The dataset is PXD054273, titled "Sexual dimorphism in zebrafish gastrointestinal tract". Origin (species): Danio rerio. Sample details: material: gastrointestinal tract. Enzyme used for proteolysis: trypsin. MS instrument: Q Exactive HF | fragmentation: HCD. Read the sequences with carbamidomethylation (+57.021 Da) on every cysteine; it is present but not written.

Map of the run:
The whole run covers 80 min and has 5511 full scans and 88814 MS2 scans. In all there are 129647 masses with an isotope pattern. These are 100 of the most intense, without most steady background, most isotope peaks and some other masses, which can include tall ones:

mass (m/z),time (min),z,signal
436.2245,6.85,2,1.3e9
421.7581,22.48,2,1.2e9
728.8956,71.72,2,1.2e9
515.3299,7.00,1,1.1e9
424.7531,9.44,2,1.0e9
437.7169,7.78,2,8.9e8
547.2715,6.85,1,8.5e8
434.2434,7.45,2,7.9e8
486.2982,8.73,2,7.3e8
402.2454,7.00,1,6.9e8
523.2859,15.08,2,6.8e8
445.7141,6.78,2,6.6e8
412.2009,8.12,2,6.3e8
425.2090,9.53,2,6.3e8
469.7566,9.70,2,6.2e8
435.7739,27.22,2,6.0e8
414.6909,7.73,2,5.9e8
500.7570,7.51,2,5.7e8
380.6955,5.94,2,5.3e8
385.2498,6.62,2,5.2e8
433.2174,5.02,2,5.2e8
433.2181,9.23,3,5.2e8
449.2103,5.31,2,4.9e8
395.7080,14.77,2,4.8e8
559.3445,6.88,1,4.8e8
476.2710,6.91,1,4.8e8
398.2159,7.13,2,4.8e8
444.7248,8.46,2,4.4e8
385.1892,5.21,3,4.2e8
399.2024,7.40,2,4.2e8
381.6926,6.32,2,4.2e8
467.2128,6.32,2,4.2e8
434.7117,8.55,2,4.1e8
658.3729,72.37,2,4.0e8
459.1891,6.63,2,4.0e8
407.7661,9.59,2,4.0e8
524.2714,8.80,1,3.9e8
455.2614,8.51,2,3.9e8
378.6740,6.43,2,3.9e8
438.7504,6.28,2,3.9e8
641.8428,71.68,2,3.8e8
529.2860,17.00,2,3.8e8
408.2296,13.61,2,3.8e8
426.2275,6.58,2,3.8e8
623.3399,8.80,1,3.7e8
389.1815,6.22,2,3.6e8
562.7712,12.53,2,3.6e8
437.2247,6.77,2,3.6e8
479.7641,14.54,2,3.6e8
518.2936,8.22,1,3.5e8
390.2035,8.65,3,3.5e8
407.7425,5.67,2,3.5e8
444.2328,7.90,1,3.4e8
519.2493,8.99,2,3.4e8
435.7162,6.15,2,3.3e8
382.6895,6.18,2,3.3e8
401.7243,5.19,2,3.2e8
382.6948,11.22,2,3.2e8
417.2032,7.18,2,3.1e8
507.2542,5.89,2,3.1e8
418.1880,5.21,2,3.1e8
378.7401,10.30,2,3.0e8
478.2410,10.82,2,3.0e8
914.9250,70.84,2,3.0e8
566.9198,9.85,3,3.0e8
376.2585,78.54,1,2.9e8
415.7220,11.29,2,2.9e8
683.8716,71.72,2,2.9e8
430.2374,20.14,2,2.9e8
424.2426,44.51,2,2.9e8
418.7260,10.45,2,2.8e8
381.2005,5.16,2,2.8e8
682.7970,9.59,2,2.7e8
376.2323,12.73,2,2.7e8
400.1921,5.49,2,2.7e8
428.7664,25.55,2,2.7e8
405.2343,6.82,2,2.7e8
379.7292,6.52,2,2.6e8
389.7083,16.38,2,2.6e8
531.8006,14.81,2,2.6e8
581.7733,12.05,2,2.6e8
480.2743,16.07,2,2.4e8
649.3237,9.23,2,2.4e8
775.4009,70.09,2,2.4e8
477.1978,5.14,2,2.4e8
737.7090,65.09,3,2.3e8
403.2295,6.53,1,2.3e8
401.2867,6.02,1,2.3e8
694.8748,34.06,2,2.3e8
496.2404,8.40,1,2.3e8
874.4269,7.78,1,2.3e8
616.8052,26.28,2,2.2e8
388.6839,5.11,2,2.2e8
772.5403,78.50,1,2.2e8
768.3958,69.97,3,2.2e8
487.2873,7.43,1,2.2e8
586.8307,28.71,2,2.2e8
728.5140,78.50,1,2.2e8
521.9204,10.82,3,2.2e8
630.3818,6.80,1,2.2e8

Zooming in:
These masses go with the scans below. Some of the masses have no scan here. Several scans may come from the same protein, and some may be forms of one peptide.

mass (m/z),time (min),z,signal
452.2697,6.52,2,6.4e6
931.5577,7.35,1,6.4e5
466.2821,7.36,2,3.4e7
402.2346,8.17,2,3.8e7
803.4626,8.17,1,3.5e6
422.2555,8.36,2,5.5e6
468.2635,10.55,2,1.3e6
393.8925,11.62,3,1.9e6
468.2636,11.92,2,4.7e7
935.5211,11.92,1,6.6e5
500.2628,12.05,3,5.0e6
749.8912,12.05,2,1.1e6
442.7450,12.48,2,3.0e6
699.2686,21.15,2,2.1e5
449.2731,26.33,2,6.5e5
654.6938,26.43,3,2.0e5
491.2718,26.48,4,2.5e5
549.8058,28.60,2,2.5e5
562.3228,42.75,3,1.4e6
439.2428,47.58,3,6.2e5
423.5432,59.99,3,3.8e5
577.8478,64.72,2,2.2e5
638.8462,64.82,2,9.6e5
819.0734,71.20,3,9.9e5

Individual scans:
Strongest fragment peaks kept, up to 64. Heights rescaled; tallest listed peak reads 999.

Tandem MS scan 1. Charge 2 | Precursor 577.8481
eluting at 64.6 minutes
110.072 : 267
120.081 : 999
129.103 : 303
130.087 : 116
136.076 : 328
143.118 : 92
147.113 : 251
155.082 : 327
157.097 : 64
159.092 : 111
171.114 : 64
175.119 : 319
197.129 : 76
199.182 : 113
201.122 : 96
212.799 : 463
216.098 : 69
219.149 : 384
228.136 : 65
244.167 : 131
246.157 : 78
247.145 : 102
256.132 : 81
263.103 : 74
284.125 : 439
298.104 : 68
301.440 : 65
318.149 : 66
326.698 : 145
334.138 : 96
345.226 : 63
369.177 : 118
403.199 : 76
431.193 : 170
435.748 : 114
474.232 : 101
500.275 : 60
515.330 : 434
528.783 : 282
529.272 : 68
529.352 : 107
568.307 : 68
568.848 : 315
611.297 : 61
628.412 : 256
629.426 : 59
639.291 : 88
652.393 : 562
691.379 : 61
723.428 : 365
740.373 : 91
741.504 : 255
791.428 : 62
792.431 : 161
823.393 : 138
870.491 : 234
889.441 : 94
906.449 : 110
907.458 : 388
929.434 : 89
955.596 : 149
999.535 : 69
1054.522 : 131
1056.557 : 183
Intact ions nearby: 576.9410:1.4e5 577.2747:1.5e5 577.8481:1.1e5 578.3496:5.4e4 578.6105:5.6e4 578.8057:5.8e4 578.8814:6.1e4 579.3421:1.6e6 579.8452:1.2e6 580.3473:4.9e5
Ranked matches:
1. QADVIVLLGAR (confidence 80%)
2. something else (confidence 20%)
Marked peaks:
y1: 175.12
y2: 246.16
b3-NH3: 298.10
y5: 529.35
parent-H2O²⁺: 568.85
y6: 628.41
y7: 741.50
y9: 955.60

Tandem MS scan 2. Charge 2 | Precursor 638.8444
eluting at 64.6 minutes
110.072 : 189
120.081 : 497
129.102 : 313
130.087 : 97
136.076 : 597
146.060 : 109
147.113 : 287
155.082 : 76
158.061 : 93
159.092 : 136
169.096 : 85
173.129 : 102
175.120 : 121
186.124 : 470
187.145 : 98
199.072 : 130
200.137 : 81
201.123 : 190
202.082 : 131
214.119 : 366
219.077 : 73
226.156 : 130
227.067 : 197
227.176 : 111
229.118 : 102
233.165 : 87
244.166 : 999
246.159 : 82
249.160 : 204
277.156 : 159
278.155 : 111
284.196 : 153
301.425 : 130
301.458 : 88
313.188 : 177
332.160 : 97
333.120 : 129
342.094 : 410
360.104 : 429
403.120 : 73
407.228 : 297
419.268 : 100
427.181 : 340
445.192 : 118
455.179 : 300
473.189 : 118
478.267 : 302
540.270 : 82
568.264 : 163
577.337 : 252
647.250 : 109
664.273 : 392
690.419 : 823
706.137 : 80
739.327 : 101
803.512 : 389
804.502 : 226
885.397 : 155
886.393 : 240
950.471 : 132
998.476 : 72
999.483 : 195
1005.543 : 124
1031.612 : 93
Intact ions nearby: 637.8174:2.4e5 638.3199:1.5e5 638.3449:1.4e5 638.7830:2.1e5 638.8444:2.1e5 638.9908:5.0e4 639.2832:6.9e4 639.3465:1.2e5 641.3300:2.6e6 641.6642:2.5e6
Ranked matches:
1. EDDLILVAYPK with an M+1 precursor (confidence 99%)
Marked peaks:
y1-H2O: 129.10
y1-NH3: 130.09
imm Y: 136.08
y1: 147.11
internal DL-CO: 201.12
y2-H2O: 226.16
b2-H2O: 227.07
internal LI: 227.18
internal DL: 229.12
y2: 244.17
internal LVA: 284.20
internal AYP: 332.16
b3-H2O: 342.09
b3: 360.10
y3: 407.23
a4: 445.19
b4-H2O: 455.18
b4: 473.19
y4: 478.27
b5-H2O: 568.26
y5: 577.34
y6: 690.42
y7: 803.51
y9: 1031.61

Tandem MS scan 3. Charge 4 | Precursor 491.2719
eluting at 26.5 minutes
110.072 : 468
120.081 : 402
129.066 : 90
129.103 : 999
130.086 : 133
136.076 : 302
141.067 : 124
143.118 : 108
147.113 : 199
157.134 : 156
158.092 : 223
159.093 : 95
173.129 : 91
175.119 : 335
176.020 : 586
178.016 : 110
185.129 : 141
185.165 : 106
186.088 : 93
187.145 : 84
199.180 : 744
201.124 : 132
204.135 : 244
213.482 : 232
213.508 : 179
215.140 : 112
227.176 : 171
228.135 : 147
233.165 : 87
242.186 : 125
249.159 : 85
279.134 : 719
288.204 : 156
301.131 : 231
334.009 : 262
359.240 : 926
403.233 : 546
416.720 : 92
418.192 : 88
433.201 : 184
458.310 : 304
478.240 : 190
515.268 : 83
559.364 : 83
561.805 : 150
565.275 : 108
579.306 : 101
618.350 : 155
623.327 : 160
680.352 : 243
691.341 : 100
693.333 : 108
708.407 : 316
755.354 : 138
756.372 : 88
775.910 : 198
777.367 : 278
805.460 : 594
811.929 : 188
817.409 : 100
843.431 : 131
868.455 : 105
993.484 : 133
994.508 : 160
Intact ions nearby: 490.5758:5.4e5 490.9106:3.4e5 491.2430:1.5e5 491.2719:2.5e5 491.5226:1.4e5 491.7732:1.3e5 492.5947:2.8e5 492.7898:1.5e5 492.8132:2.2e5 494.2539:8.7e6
Ranked matches:
1. IINASTGKDEKPPERPPL (confidence 85%)
2. something else (confidence 15%)
Marked peaks:
a2: 199.18
b2: 227.18
y7²⁺: 403.23
b10²⁺: 515.27
y6: 708.41
y14²⁺: 775.91
y7: 805.46
y16²⁺: 868.46

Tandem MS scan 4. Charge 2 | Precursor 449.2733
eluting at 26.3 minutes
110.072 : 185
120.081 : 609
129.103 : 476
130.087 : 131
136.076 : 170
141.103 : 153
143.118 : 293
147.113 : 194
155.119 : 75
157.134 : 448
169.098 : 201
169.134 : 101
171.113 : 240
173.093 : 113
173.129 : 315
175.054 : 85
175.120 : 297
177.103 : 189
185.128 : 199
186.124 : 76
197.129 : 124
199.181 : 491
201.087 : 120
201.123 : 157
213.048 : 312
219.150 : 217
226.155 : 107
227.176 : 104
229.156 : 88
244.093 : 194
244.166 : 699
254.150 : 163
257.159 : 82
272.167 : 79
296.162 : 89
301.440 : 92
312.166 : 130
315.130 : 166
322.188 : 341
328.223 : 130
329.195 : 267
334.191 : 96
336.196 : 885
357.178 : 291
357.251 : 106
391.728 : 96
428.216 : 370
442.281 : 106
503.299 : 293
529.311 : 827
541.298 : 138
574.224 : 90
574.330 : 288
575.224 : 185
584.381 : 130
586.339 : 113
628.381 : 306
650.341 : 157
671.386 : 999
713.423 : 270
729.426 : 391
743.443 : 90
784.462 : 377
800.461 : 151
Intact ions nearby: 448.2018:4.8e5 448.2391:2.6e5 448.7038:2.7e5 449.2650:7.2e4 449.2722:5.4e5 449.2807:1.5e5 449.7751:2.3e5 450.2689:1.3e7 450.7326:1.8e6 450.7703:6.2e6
Ranked matches:
1. IADQIIPK (confidence 99%)
Marked peaks:
y1-H2O: 129.10
y1-NH3: 130.09
y1: 147.11
a2: 157.13
b2: 185.13
y2-H2O: 226.16
y2: 244.17
y3: 357.25
b4: 428.22
b5: 541.30
y6: 713.42
y7: 784.46

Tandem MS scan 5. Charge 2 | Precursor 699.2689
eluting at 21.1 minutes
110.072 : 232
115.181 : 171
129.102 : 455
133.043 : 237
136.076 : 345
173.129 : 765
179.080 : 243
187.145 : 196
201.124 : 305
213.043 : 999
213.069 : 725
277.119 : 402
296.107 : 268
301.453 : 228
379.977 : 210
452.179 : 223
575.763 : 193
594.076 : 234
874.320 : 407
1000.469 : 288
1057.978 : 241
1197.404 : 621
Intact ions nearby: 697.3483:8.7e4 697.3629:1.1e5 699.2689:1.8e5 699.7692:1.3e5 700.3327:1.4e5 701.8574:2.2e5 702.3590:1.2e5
Ranked matches:
1. TVCYCDTYCR (confidence 60%)
2. something else (confidence 40%)
Marked peaks:
imm C(cam): 133.04
imm Y: 136.08
a2: 173.13
b2: 201.12
y6: 874.32
y8: 1197.40

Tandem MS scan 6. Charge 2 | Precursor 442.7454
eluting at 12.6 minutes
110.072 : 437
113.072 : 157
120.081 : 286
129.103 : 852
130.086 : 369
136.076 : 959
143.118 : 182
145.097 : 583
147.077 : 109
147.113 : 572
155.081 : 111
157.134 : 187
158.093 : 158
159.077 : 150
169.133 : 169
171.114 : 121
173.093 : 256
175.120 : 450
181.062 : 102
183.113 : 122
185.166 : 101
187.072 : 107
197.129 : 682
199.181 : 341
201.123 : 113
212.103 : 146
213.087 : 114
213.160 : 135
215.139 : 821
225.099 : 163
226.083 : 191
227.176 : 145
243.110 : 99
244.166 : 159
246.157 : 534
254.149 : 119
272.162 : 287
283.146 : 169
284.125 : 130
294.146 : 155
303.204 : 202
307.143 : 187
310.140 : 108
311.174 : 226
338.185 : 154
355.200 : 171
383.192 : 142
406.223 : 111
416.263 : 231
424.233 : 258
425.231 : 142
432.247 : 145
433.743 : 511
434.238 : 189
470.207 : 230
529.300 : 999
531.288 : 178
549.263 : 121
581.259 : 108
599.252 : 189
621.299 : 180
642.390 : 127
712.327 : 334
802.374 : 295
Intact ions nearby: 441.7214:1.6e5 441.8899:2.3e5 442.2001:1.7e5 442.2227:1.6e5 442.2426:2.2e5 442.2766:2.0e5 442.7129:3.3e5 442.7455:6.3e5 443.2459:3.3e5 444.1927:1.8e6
Ranked matches:
1. QNLPEGVK (confidence 99%)
Marked peaks:
y1-H2O: 129.10
y1-NH3: 130.09
y1: 147.11
b2-H2O: 225.10
b2-NH3: 226.08
b2: 243.11
internal PEG: 284.13
y3: 303.20
b3-H2O: 338.19
internal PEGV: 383.19
y4: 432.25
parent-H2O²⁺: 433.74
parent-NH3²⁺: 434.24
y5: 529.30
b6-H2O: 621.30
y6: 642.39

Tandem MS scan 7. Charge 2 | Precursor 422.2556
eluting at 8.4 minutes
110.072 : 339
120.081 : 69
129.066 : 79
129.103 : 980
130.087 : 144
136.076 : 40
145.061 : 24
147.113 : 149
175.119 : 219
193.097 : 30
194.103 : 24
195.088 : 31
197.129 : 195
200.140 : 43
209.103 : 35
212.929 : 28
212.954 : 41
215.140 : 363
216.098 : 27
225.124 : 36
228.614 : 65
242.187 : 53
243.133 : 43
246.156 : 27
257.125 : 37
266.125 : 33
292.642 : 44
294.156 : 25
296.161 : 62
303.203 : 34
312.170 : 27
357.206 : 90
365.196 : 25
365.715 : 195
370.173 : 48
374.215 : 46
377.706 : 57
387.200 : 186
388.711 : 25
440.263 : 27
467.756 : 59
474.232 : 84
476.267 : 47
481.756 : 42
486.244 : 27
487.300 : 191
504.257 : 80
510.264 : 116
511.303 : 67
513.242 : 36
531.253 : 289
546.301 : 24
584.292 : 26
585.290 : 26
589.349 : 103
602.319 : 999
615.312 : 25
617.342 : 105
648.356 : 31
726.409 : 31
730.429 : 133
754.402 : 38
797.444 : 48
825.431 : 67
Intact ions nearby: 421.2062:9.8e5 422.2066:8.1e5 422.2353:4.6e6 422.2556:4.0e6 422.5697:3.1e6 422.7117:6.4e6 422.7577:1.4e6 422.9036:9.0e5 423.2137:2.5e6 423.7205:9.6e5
Ranked matches:
1. LKDLQAR (confidence 95%)
Marked peaks:
y1: 175.12
b2: 242.19
y2: 246.16
y6²⁺: 365.72
y3: 374.22
y4: 487.30
y6: 730.43

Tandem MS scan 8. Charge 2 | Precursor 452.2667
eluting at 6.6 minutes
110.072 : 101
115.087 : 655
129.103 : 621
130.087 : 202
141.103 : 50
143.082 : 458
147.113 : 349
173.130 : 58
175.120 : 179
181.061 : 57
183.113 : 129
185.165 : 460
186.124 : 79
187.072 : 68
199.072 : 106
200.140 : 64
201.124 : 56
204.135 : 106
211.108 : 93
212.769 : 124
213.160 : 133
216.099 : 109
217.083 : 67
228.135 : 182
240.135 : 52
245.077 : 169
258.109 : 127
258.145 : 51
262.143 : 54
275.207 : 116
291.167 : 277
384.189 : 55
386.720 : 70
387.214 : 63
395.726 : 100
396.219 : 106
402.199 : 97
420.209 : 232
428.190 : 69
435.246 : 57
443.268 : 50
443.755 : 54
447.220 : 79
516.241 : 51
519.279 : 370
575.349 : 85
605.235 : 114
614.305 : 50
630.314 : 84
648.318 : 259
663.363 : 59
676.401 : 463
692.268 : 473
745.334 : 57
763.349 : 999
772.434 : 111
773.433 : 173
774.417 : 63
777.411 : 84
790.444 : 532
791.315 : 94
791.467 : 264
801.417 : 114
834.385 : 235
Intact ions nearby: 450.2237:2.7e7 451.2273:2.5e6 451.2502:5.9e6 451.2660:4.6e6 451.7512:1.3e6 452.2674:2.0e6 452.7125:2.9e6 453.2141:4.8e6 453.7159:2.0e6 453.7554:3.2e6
Ranked matches:
1. INTNSVKK (confidence 99%)
Marked peaks:
y1-H2O: 129.10
y1-NH3: 130.09
y1: 147.11
a2: 200.14
b2-NH3: 211.11
b2: 228.14
y2: 275.21
y7-H2O²⁺: 386.72
y7-NH3²⁺: 387.21
y7²⁺: 395.73
internal TNSV: 402.20
parent-NH3²⁺: 443.76
y5: 575.35
y6: 676.40
y7-H2O: 772.43
y7: 790.44

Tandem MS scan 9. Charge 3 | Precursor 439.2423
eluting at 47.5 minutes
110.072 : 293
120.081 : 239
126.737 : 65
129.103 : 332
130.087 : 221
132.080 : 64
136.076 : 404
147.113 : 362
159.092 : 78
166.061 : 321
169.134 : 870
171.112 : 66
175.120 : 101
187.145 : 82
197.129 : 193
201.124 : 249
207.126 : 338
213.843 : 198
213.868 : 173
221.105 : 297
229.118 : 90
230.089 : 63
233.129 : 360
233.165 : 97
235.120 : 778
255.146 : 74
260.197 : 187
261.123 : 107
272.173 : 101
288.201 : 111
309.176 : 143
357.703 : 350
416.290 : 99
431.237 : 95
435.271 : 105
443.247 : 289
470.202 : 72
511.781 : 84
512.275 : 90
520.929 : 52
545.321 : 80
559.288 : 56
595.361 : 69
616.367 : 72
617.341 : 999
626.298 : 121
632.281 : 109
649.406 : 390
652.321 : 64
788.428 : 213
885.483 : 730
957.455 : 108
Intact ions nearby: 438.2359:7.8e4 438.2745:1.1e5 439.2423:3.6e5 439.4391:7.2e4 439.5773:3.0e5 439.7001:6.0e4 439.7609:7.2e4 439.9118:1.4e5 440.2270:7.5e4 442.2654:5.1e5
Ranked matches:
1. PVPHPGWEGVLK (confidence 99%)
Marked peaks:
imm H: 110.07
y1-H2O: 129.10
y1-NH3: 130.09
y1: 147.11
imm W: 159.09
a2: 169.13
b2: 197.13
y2: 260.20
y4: 416.29
b4: 431.24
y8²⁺: 443.25
internal PGWE: 470.20
y9²⁺: 511.78
y5: 545.32
y7: 788.43
y8: 885.48
b9: 957.46

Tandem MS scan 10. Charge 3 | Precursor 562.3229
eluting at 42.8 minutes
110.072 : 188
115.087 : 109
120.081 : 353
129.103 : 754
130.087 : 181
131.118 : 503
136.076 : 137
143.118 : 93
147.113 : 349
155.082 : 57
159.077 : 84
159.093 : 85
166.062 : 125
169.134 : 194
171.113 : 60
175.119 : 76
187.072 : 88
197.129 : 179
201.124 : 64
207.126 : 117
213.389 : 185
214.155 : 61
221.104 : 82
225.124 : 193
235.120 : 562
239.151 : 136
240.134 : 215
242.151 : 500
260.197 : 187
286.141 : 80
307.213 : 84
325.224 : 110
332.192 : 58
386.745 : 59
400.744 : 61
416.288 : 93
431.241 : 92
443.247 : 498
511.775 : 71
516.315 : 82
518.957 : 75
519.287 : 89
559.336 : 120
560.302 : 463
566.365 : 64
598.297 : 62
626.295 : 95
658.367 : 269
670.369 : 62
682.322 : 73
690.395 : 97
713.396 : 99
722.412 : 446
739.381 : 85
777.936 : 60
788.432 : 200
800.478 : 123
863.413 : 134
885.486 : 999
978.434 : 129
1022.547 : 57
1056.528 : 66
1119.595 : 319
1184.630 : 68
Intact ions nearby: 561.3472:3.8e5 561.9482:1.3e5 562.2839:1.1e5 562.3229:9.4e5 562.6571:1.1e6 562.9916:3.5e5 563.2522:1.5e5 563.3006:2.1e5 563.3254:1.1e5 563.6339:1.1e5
Against scan 9, this peptide measures about 369.24 Da heavier. The peaks in common include scan 9's y1, y2, y4, y7, y8, y8²⁺ and y9²⁺. Moved by the same mass: scan 9's b2 to 566.37 (b5 here), b4 to 800.48 (b7 here).
Ranked matches:
1. LQKPVPHPGWEGVLK (confidence 99%)
Marked peaks:
imm H: 110.07
y1-H2O: 129.10
y1-NH3: 130.09
y1: 147.11
internal PG: 155.08
internal EG-CO: 159.08
imm W: 159.09
internal PV-CO: 169.13
internal EG: 187.07
internal PV: 197.13
internal PH-CO: 207.13
a2: 214.16
b2-NH3: 225.12
internal PH: 235.12
b2: 242.15
y2: 260.20
internal EGV: 286.14
internal KPV: 325.22
b7²⁺: 400.74
y4: 416.29
internal PVPH: 431.24
y8²⁺: 443.25
y9²⁺: 511.78
y10²⁺: 560.30
b5: 566.37
internal PGWEGV: 626.30
y12²⁺: 658.37
y13²⁺: 722.41
y14-NH3²⁺: 777.94
y7: 788.43
b7: 800.48
y8: 885.49
y9: 1022.55
y10: 1119.60

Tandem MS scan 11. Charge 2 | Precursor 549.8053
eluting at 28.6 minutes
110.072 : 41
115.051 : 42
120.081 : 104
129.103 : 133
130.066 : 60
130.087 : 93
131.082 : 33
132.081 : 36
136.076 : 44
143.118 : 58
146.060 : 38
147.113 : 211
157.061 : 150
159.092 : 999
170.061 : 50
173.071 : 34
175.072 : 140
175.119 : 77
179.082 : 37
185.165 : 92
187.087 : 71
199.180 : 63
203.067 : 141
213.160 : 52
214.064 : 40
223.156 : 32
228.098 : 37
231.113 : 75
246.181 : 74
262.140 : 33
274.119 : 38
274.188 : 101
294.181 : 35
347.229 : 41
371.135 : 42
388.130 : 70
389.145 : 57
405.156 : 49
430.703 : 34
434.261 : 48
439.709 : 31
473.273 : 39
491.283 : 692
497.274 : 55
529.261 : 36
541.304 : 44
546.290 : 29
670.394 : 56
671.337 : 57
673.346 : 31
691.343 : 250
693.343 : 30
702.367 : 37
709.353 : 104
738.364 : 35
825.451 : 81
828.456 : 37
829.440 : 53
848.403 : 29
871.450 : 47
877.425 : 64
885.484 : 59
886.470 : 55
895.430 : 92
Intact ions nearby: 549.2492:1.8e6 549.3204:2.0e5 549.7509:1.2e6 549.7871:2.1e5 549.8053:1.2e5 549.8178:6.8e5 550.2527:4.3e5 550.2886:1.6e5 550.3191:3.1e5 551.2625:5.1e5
Ranked matches:
1. VLSPPETLDK (confidence 55%)
2. something else (confidence 45%)
Marked peaks:
y1-H2O: 129.10
y1-NH3: 130.09
y1: 147.11
a2: 185.17
b2: 213.16
y2: 262.14
y6: 702.37

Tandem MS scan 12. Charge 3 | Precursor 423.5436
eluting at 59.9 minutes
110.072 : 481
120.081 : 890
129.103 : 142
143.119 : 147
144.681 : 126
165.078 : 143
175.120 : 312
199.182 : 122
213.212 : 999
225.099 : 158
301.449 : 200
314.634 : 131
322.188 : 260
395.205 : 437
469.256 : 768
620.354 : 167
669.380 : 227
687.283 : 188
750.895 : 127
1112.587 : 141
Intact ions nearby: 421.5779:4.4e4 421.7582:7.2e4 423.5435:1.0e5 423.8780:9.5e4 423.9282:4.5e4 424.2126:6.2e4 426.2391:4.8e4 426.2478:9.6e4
Ranked matches:
1. SHGNFGSIFFR (confidence 95%)
Marked peaks:
imm H: 110.07
imm F: 120.08
y1: 175.12
b2: 225.10
y2: 322.19
y3: 469.26
y5: 669.38
b7: 687.28

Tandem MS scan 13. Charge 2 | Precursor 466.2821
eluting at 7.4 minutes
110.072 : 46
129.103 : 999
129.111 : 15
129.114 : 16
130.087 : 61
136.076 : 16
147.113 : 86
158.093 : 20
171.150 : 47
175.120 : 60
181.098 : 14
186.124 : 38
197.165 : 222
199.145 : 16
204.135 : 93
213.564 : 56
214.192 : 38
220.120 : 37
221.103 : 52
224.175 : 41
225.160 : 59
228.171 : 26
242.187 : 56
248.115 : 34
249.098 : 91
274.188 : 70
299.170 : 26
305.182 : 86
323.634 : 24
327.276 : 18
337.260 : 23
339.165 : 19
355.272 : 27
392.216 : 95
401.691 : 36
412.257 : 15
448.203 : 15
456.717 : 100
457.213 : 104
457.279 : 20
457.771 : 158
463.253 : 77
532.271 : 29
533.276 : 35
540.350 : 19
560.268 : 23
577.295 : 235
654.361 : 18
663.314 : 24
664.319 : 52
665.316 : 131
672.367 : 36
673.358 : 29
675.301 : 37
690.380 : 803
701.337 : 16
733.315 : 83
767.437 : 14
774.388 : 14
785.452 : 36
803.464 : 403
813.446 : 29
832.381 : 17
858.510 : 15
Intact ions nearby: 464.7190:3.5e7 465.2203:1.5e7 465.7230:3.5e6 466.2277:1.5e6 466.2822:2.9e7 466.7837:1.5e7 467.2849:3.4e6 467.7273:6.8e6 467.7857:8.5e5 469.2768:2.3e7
Ranked matches:
1. KIINASTGK (confidence 99%)
Marked peaks:
y1-H2O: 129.10
y1-NH3: 130.09
y1: 147.11
y2-H2O: 186.12
y2: 204.14
a2: 214.19
b2-H2O: 224.18
b2-NH3: 225.16
b2: 242.19
internal INA: 299.17
y3: 305.18
a3: 327.28
b3-H2O: 337.26
b3: 355.27
y4: 392.22
internal IINA: 412.26
parent-H2O²⁺: 457.28
parent-NH3²⁺: 457.77
y5: 463.25
b5: 540.35
y6-NH3: 560.27
y6: 577.30
y7-H2O: 672.37
y7-NH3: 673.36
y7: 690.38
b8-H2O: 767.44
b8: 785.45
y8: 803.46

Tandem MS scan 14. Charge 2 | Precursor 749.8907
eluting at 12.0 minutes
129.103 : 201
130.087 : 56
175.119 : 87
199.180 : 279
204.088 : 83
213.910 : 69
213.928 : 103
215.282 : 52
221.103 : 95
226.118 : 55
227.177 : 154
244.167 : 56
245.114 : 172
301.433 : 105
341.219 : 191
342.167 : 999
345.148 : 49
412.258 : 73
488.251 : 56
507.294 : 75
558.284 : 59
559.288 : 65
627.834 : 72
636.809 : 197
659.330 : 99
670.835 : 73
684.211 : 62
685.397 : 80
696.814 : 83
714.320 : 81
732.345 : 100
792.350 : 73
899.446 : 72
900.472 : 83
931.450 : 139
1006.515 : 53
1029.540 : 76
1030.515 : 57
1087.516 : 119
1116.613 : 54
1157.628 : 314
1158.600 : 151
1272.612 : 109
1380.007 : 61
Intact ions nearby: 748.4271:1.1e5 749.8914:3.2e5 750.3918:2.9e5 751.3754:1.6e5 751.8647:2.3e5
Against scan 3, the neutral mass is about 463.29 Da lighter. The peaks in common include scan 3's b2. Moved by the same mass, divided by the ion's charge: that scan's y6 to 245.11 (y2 here), y7 to 342.17 (y3 here), y16²⁺ to 636.81 (y12²⁺ here).
Ranked matches:
1. IINASTGKDEKPPE (confidence 99%)
Marked peaks:
a2: 199.18
b2: 227.18
y2: 245.11
b3: 341.22
y3: 342.17
b4: 412.26
b12²⁺: 627.83
y12²⁺: 636.81
y6: 714.32
y8: 899.45
b9: 900.47
b10: 1029.54
y10: 1087.52
b11: 1157.63
y12: 1272.61

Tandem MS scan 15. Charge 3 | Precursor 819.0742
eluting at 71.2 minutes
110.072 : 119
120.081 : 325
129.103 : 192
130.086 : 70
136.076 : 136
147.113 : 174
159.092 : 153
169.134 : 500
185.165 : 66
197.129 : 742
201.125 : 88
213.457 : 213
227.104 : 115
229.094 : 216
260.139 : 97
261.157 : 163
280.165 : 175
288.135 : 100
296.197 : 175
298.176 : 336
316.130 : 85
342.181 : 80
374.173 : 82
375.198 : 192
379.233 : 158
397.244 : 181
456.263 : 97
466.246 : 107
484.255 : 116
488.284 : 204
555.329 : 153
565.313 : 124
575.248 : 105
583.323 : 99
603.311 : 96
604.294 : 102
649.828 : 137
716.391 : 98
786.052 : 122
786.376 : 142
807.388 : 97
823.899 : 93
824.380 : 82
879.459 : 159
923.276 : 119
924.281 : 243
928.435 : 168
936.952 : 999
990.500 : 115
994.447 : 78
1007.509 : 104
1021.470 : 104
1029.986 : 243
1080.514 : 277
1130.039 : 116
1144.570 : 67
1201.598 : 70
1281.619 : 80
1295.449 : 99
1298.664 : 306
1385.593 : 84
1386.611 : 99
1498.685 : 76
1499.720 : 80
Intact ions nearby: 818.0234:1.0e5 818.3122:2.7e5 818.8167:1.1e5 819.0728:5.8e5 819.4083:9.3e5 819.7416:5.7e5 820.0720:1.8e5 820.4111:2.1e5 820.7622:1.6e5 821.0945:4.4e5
Ranked matches:
1. VPVTWPEFSNPGHQYLDINNK (confidence 99%)
Marked peaks:
imm H: 110.07
imm F: 120.08
y1-H2O: 129.10
y1-NH3: 130.09
imm Y: 136.08
y1: 147.11
imm W: 159.09
a2: 169.13
b2: 197.13
internal VT: 201.13
internal PE: 227.10
internal NN: 229.09
internal TW-CO: 260.14
y2: 261.16
internal PVT-H2O: 280.17
internal TW: 288.14
b3: 296.20
internal PVT: 298.18
internal PEF: 374.17
y3: 375.20
b4-H2O: 379.23
b4: 397.24
internal PVTW: 484.26
y4: 488.28
a5: 555.33
b5-H2O: 565.31
internal PEFSN: 575.25
b5: 583.32
y5: 603.31
y11²⁺: 649.83
y6: 716.39
y20³⁺: 786.05
y14²⁺: 823.90
y7: 879.46
y16-NH3²⁺: 928.44
y16²⁺: 936.95
y8-NH3: 990.50
y8: 1007.51
y17-NH3²⁺: 1021.47
y17²⁺: 1029.99
y18²⁺: 1080.51
y19²⁺: 1130.04
y9: 1144.57
y10: 1201.60
y11-NH3: 1281.62
y11: 1298.66
y13: 1499.72

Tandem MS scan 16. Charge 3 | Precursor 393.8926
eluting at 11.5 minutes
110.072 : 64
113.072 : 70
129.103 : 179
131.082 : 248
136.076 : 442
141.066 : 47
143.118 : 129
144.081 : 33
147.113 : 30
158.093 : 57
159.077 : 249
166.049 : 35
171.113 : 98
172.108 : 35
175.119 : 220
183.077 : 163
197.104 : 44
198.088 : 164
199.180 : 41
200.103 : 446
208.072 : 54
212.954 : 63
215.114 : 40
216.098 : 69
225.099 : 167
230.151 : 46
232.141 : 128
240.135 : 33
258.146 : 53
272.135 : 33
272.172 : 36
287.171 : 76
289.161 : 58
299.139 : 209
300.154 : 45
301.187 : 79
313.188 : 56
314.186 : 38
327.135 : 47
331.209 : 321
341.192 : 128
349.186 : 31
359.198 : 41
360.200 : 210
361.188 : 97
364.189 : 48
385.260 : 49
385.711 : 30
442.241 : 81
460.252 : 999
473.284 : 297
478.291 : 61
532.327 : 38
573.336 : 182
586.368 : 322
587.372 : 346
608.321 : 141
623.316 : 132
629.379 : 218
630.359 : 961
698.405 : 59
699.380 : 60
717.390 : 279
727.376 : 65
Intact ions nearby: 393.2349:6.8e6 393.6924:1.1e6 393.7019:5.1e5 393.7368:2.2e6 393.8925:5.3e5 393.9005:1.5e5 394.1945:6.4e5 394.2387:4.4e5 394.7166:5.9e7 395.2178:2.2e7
Ranked matches:
1. SHPTKPFIPR (confidence 90%)
Marked peaks:
imm H: 110.07
y1-NH3: 158.09
y1: 175.12
a2: 197.10
b2: 225.10
y2: 272.17
y3: 385.26
y8²⁺: 478.29
y4: 532.33
y5: 629.38

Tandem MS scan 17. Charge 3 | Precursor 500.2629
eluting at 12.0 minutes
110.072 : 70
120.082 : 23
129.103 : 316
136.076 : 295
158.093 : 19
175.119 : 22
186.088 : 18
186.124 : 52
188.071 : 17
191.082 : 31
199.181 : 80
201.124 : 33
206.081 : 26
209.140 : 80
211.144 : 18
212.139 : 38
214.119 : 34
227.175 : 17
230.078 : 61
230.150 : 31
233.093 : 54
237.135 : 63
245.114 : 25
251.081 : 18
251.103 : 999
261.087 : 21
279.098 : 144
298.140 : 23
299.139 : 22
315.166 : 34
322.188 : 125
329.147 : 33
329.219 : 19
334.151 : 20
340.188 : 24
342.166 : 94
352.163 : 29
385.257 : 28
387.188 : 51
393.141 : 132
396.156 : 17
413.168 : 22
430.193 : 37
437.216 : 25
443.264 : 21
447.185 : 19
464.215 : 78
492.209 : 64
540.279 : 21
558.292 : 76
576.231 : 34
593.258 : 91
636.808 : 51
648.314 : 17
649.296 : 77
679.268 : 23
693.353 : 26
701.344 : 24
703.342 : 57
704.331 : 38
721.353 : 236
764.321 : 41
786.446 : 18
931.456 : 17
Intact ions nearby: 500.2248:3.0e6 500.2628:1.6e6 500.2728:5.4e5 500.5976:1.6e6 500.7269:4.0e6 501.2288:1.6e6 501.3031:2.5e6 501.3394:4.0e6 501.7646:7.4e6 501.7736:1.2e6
Ranked matches:
1. IINASTGKDEKPPE (confidence 45%)
2. something else (confidence 55%)
Marked peaks:
a2: 199.18
b2: 227.18
y2: 245.11
y3: 342.17
y12²⁺: 636.81
y13²⁺: 693.35

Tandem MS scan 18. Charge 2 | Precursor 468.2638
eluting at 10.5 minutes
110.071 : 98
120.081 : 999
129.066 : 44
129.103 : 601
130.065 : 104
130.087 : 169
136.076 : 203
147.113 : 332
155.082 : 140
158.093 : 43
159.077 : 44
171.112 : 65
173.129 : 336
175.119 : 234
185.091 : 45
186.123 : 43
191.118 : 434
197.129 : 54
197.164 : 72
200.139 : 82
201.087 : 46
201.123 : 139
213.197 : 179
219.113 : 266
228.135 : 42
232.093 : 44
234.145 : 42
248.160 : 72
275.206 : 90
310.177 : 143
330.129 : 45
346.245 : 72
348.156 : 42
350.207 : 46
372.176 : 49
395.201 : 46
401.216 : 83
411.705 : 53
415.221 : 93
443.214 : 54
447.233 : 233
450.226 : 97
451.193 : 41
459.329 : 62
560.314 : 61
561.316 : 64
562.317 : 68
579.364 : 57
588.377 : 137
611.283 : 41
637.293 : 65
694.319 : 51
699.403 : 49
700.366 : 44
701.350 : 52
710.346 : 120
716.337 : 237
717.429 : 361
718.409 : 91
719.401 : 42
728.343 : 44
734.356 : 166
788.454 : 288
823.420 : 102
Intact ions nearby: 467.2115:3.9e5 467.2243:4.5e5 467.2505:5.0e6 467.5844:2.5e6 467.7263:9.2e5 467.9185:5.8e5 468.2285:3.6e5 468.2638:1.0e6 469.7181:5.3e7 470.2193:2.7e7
Ranked matches:
1. FAEEIAKK (confidence 99%)
Marked peaks:
imm F: 120.08
y1-H2O: 129.10
y1-NH3: 130.09
y1: 147.11
a2: 191.12
b2: 219.11
y2: 275.21
internal AEE: 330.13
y3: 346.25
b3: 348.16
y6-H2O²⁺: 350.21
internal EEI: 372.18
internal AEEI: 443.21
y4: 459.33
y5: 588.38
y6-H2O: 699.40
y7: 788.45

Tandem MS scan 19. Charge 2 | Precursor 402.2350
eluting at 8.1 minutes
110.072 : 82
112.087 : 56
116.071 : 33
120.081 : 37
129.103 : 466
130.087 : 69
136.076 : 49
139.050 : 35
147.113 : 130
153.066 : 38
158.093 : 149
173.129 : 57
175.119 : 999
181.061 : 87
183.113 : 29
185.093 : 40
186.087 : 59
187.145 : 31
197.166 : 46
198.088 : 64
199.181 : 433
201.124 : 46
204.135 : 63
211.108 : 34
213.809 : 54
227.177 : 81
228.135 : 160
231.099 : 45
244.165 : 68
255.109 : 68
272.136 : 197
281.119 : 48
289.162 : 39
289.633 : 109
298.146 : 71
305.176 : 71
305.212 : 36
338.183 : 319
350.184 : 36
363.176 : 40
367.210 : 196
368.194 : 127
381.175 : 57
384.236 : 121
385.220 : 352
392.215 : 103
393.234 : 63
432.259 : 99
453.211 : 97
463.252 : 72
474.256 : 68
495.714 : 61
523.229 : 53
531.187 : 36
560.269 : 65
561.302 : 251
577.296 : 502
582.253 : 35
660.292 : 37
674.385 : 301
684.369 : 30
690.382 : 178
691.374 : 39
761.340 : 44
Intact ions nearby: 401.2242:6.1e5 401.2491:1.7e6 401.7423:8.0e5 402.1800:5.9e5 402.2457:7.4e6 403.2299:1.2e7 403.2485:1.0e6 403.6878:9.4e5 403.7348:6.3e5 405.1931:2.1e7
Relative to scan 13, the neutral mass is about 128.09 Da lighter. The peaks in common include scan 13's y1, y2, y4, y5, y6 and y7. Moved by the same mass: scan 13's b3 to 227.18 (b2 here).
Ranked matches:
1. IINASTGK (confidence 99%)
Marked peaks:
y1-H2O: 129.10
y1-NH3: 130.09
y1: 147.11
a2: 199.18
y2: 204.14
b2: 227.18
y4: 392.22
parent-H2O²⁺: 393.23
y5: 463.25
y6-NH3: 560.27
y6: 577.30
y7: 690.38

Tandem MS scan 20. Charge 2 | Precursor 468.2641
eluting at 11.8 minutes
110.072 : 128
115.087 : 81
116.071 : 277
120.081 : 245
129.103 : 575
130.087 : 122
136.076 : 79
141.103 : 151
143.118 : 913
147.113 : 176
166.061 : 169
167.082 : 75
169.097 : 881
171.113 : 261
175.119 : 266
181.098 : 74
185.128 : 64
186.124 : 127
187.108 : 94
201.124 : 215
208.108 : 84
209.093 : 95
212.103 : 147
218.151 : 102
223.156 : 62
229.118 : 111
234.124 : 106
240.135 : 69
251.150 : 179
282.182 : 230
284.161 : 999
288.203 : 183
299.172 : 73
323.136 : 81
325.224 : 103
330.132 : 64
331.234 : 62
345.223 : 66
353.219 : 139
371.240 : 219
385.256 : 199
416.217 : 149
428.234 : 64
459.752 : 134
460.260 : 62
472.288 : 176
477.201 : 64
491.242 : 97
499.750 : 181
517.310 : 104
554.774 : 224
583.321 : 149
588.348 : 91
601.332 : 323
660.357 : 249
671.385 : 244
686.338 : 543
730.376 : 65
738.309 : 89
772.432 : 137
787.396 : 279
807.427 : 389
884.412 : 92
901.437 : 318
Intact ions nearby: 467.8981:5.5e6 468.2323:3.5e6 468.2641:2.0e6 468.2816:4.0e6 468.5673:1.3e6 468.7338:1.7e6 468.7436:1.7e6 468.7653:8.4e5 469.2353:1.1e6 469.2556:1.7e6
Ranked matches:
1. KFAEEIAK (confidence 90%)
Marked peaks:
imm F: 120.08
y1-H2O: 129.10
y1-NH3: 130.09
y1: 147.11
y2-NH3: 201.12
y2: 218.15
y3: 331.23
parent-NH3²⁺: 459.75
y6: 660.36
y7: 807.43

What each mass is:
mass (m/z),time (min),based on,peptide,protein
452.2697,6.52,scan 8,INTNSVKK,cel.2
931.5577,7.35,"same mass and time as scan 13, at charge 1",KIINASTGK,sult6b1
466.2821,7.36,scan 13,KIINASTGK,sult6b1
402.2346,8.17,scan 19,IINASTGK,sult6b1
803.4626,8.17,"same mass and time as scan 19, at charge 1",IINASTGK,sult6b1
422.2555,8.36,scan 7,LKDLQAR,sult6b1
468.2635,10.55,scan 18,FAEEIAKK,cel.2
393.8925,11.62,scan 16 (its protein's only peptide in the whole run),SHPTKPFIPR,pygl (rests on one peptide)
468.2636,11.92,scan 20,KFAEEIAK,cel.2
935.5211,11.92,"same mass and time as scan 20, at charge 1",KFAEEIAK,cel.2
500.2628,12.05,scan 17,IINASTGKDEKPPE (only a guess),"sult6b1, if the peptide is right"
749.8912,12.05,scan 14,IINASTGKDEKPPE,sult6b1
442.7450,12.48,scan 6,QNLPEGVK,sult6b1
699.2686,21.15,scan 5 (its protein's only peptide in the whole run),TVCYCDTYCR (uncertain),"si:dkey-178e17.3, if the peptide is right (rests on one peptide)"
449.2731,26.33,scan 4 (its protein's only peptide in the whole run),IADQIIPK,polr3b (rests on one peptide)
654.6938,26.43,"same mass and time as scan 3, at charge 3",IINASTGKDEKPPERPPL,sult6b1
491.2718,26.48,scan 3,IINASTGKDEKPPERPPL,sult6b1
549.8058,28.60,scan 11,VLSPPETLDK (uncertain),"sult6b1, if the peptide is right"
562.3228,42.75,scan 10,LQKPVPHPGWEGVLK,cel.2
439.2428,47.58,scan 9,PVPHPGWEGVLK,cel.2
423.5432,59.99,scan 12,SHGNFGSIFFR,sult6b1
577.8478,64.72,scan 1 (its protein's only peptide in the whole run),QADVIVLLGAR (uncertain),"hacl1, if the peptide is right (rests on one peptide)"
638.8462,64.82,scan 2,EDDLILVAYPK with an M+1 precursor,sult6b1
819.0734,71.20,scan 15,VPVTWPEFSNPGHQYLDINNK,cel.2

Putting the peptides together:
- Scans 2, 3, 6, 7, 12, 13, 14 and 19: 8 peptides of Sulfotransferase 6B1 (sult6b1, F1QYJ6). These scans cover residues 41-58, 70-88, 202-209 and 243-253 of its 296 residues. Scans 11 and 17 may belong here too.
- Scans 8, 9, 10, 15, 18 and 20: 6 peptides of Carboxylic ester hydrolase (cel.2, A0AB12XWH9). These scans cover residues 61-75, 253-261 and 501-529 of its 551 residues.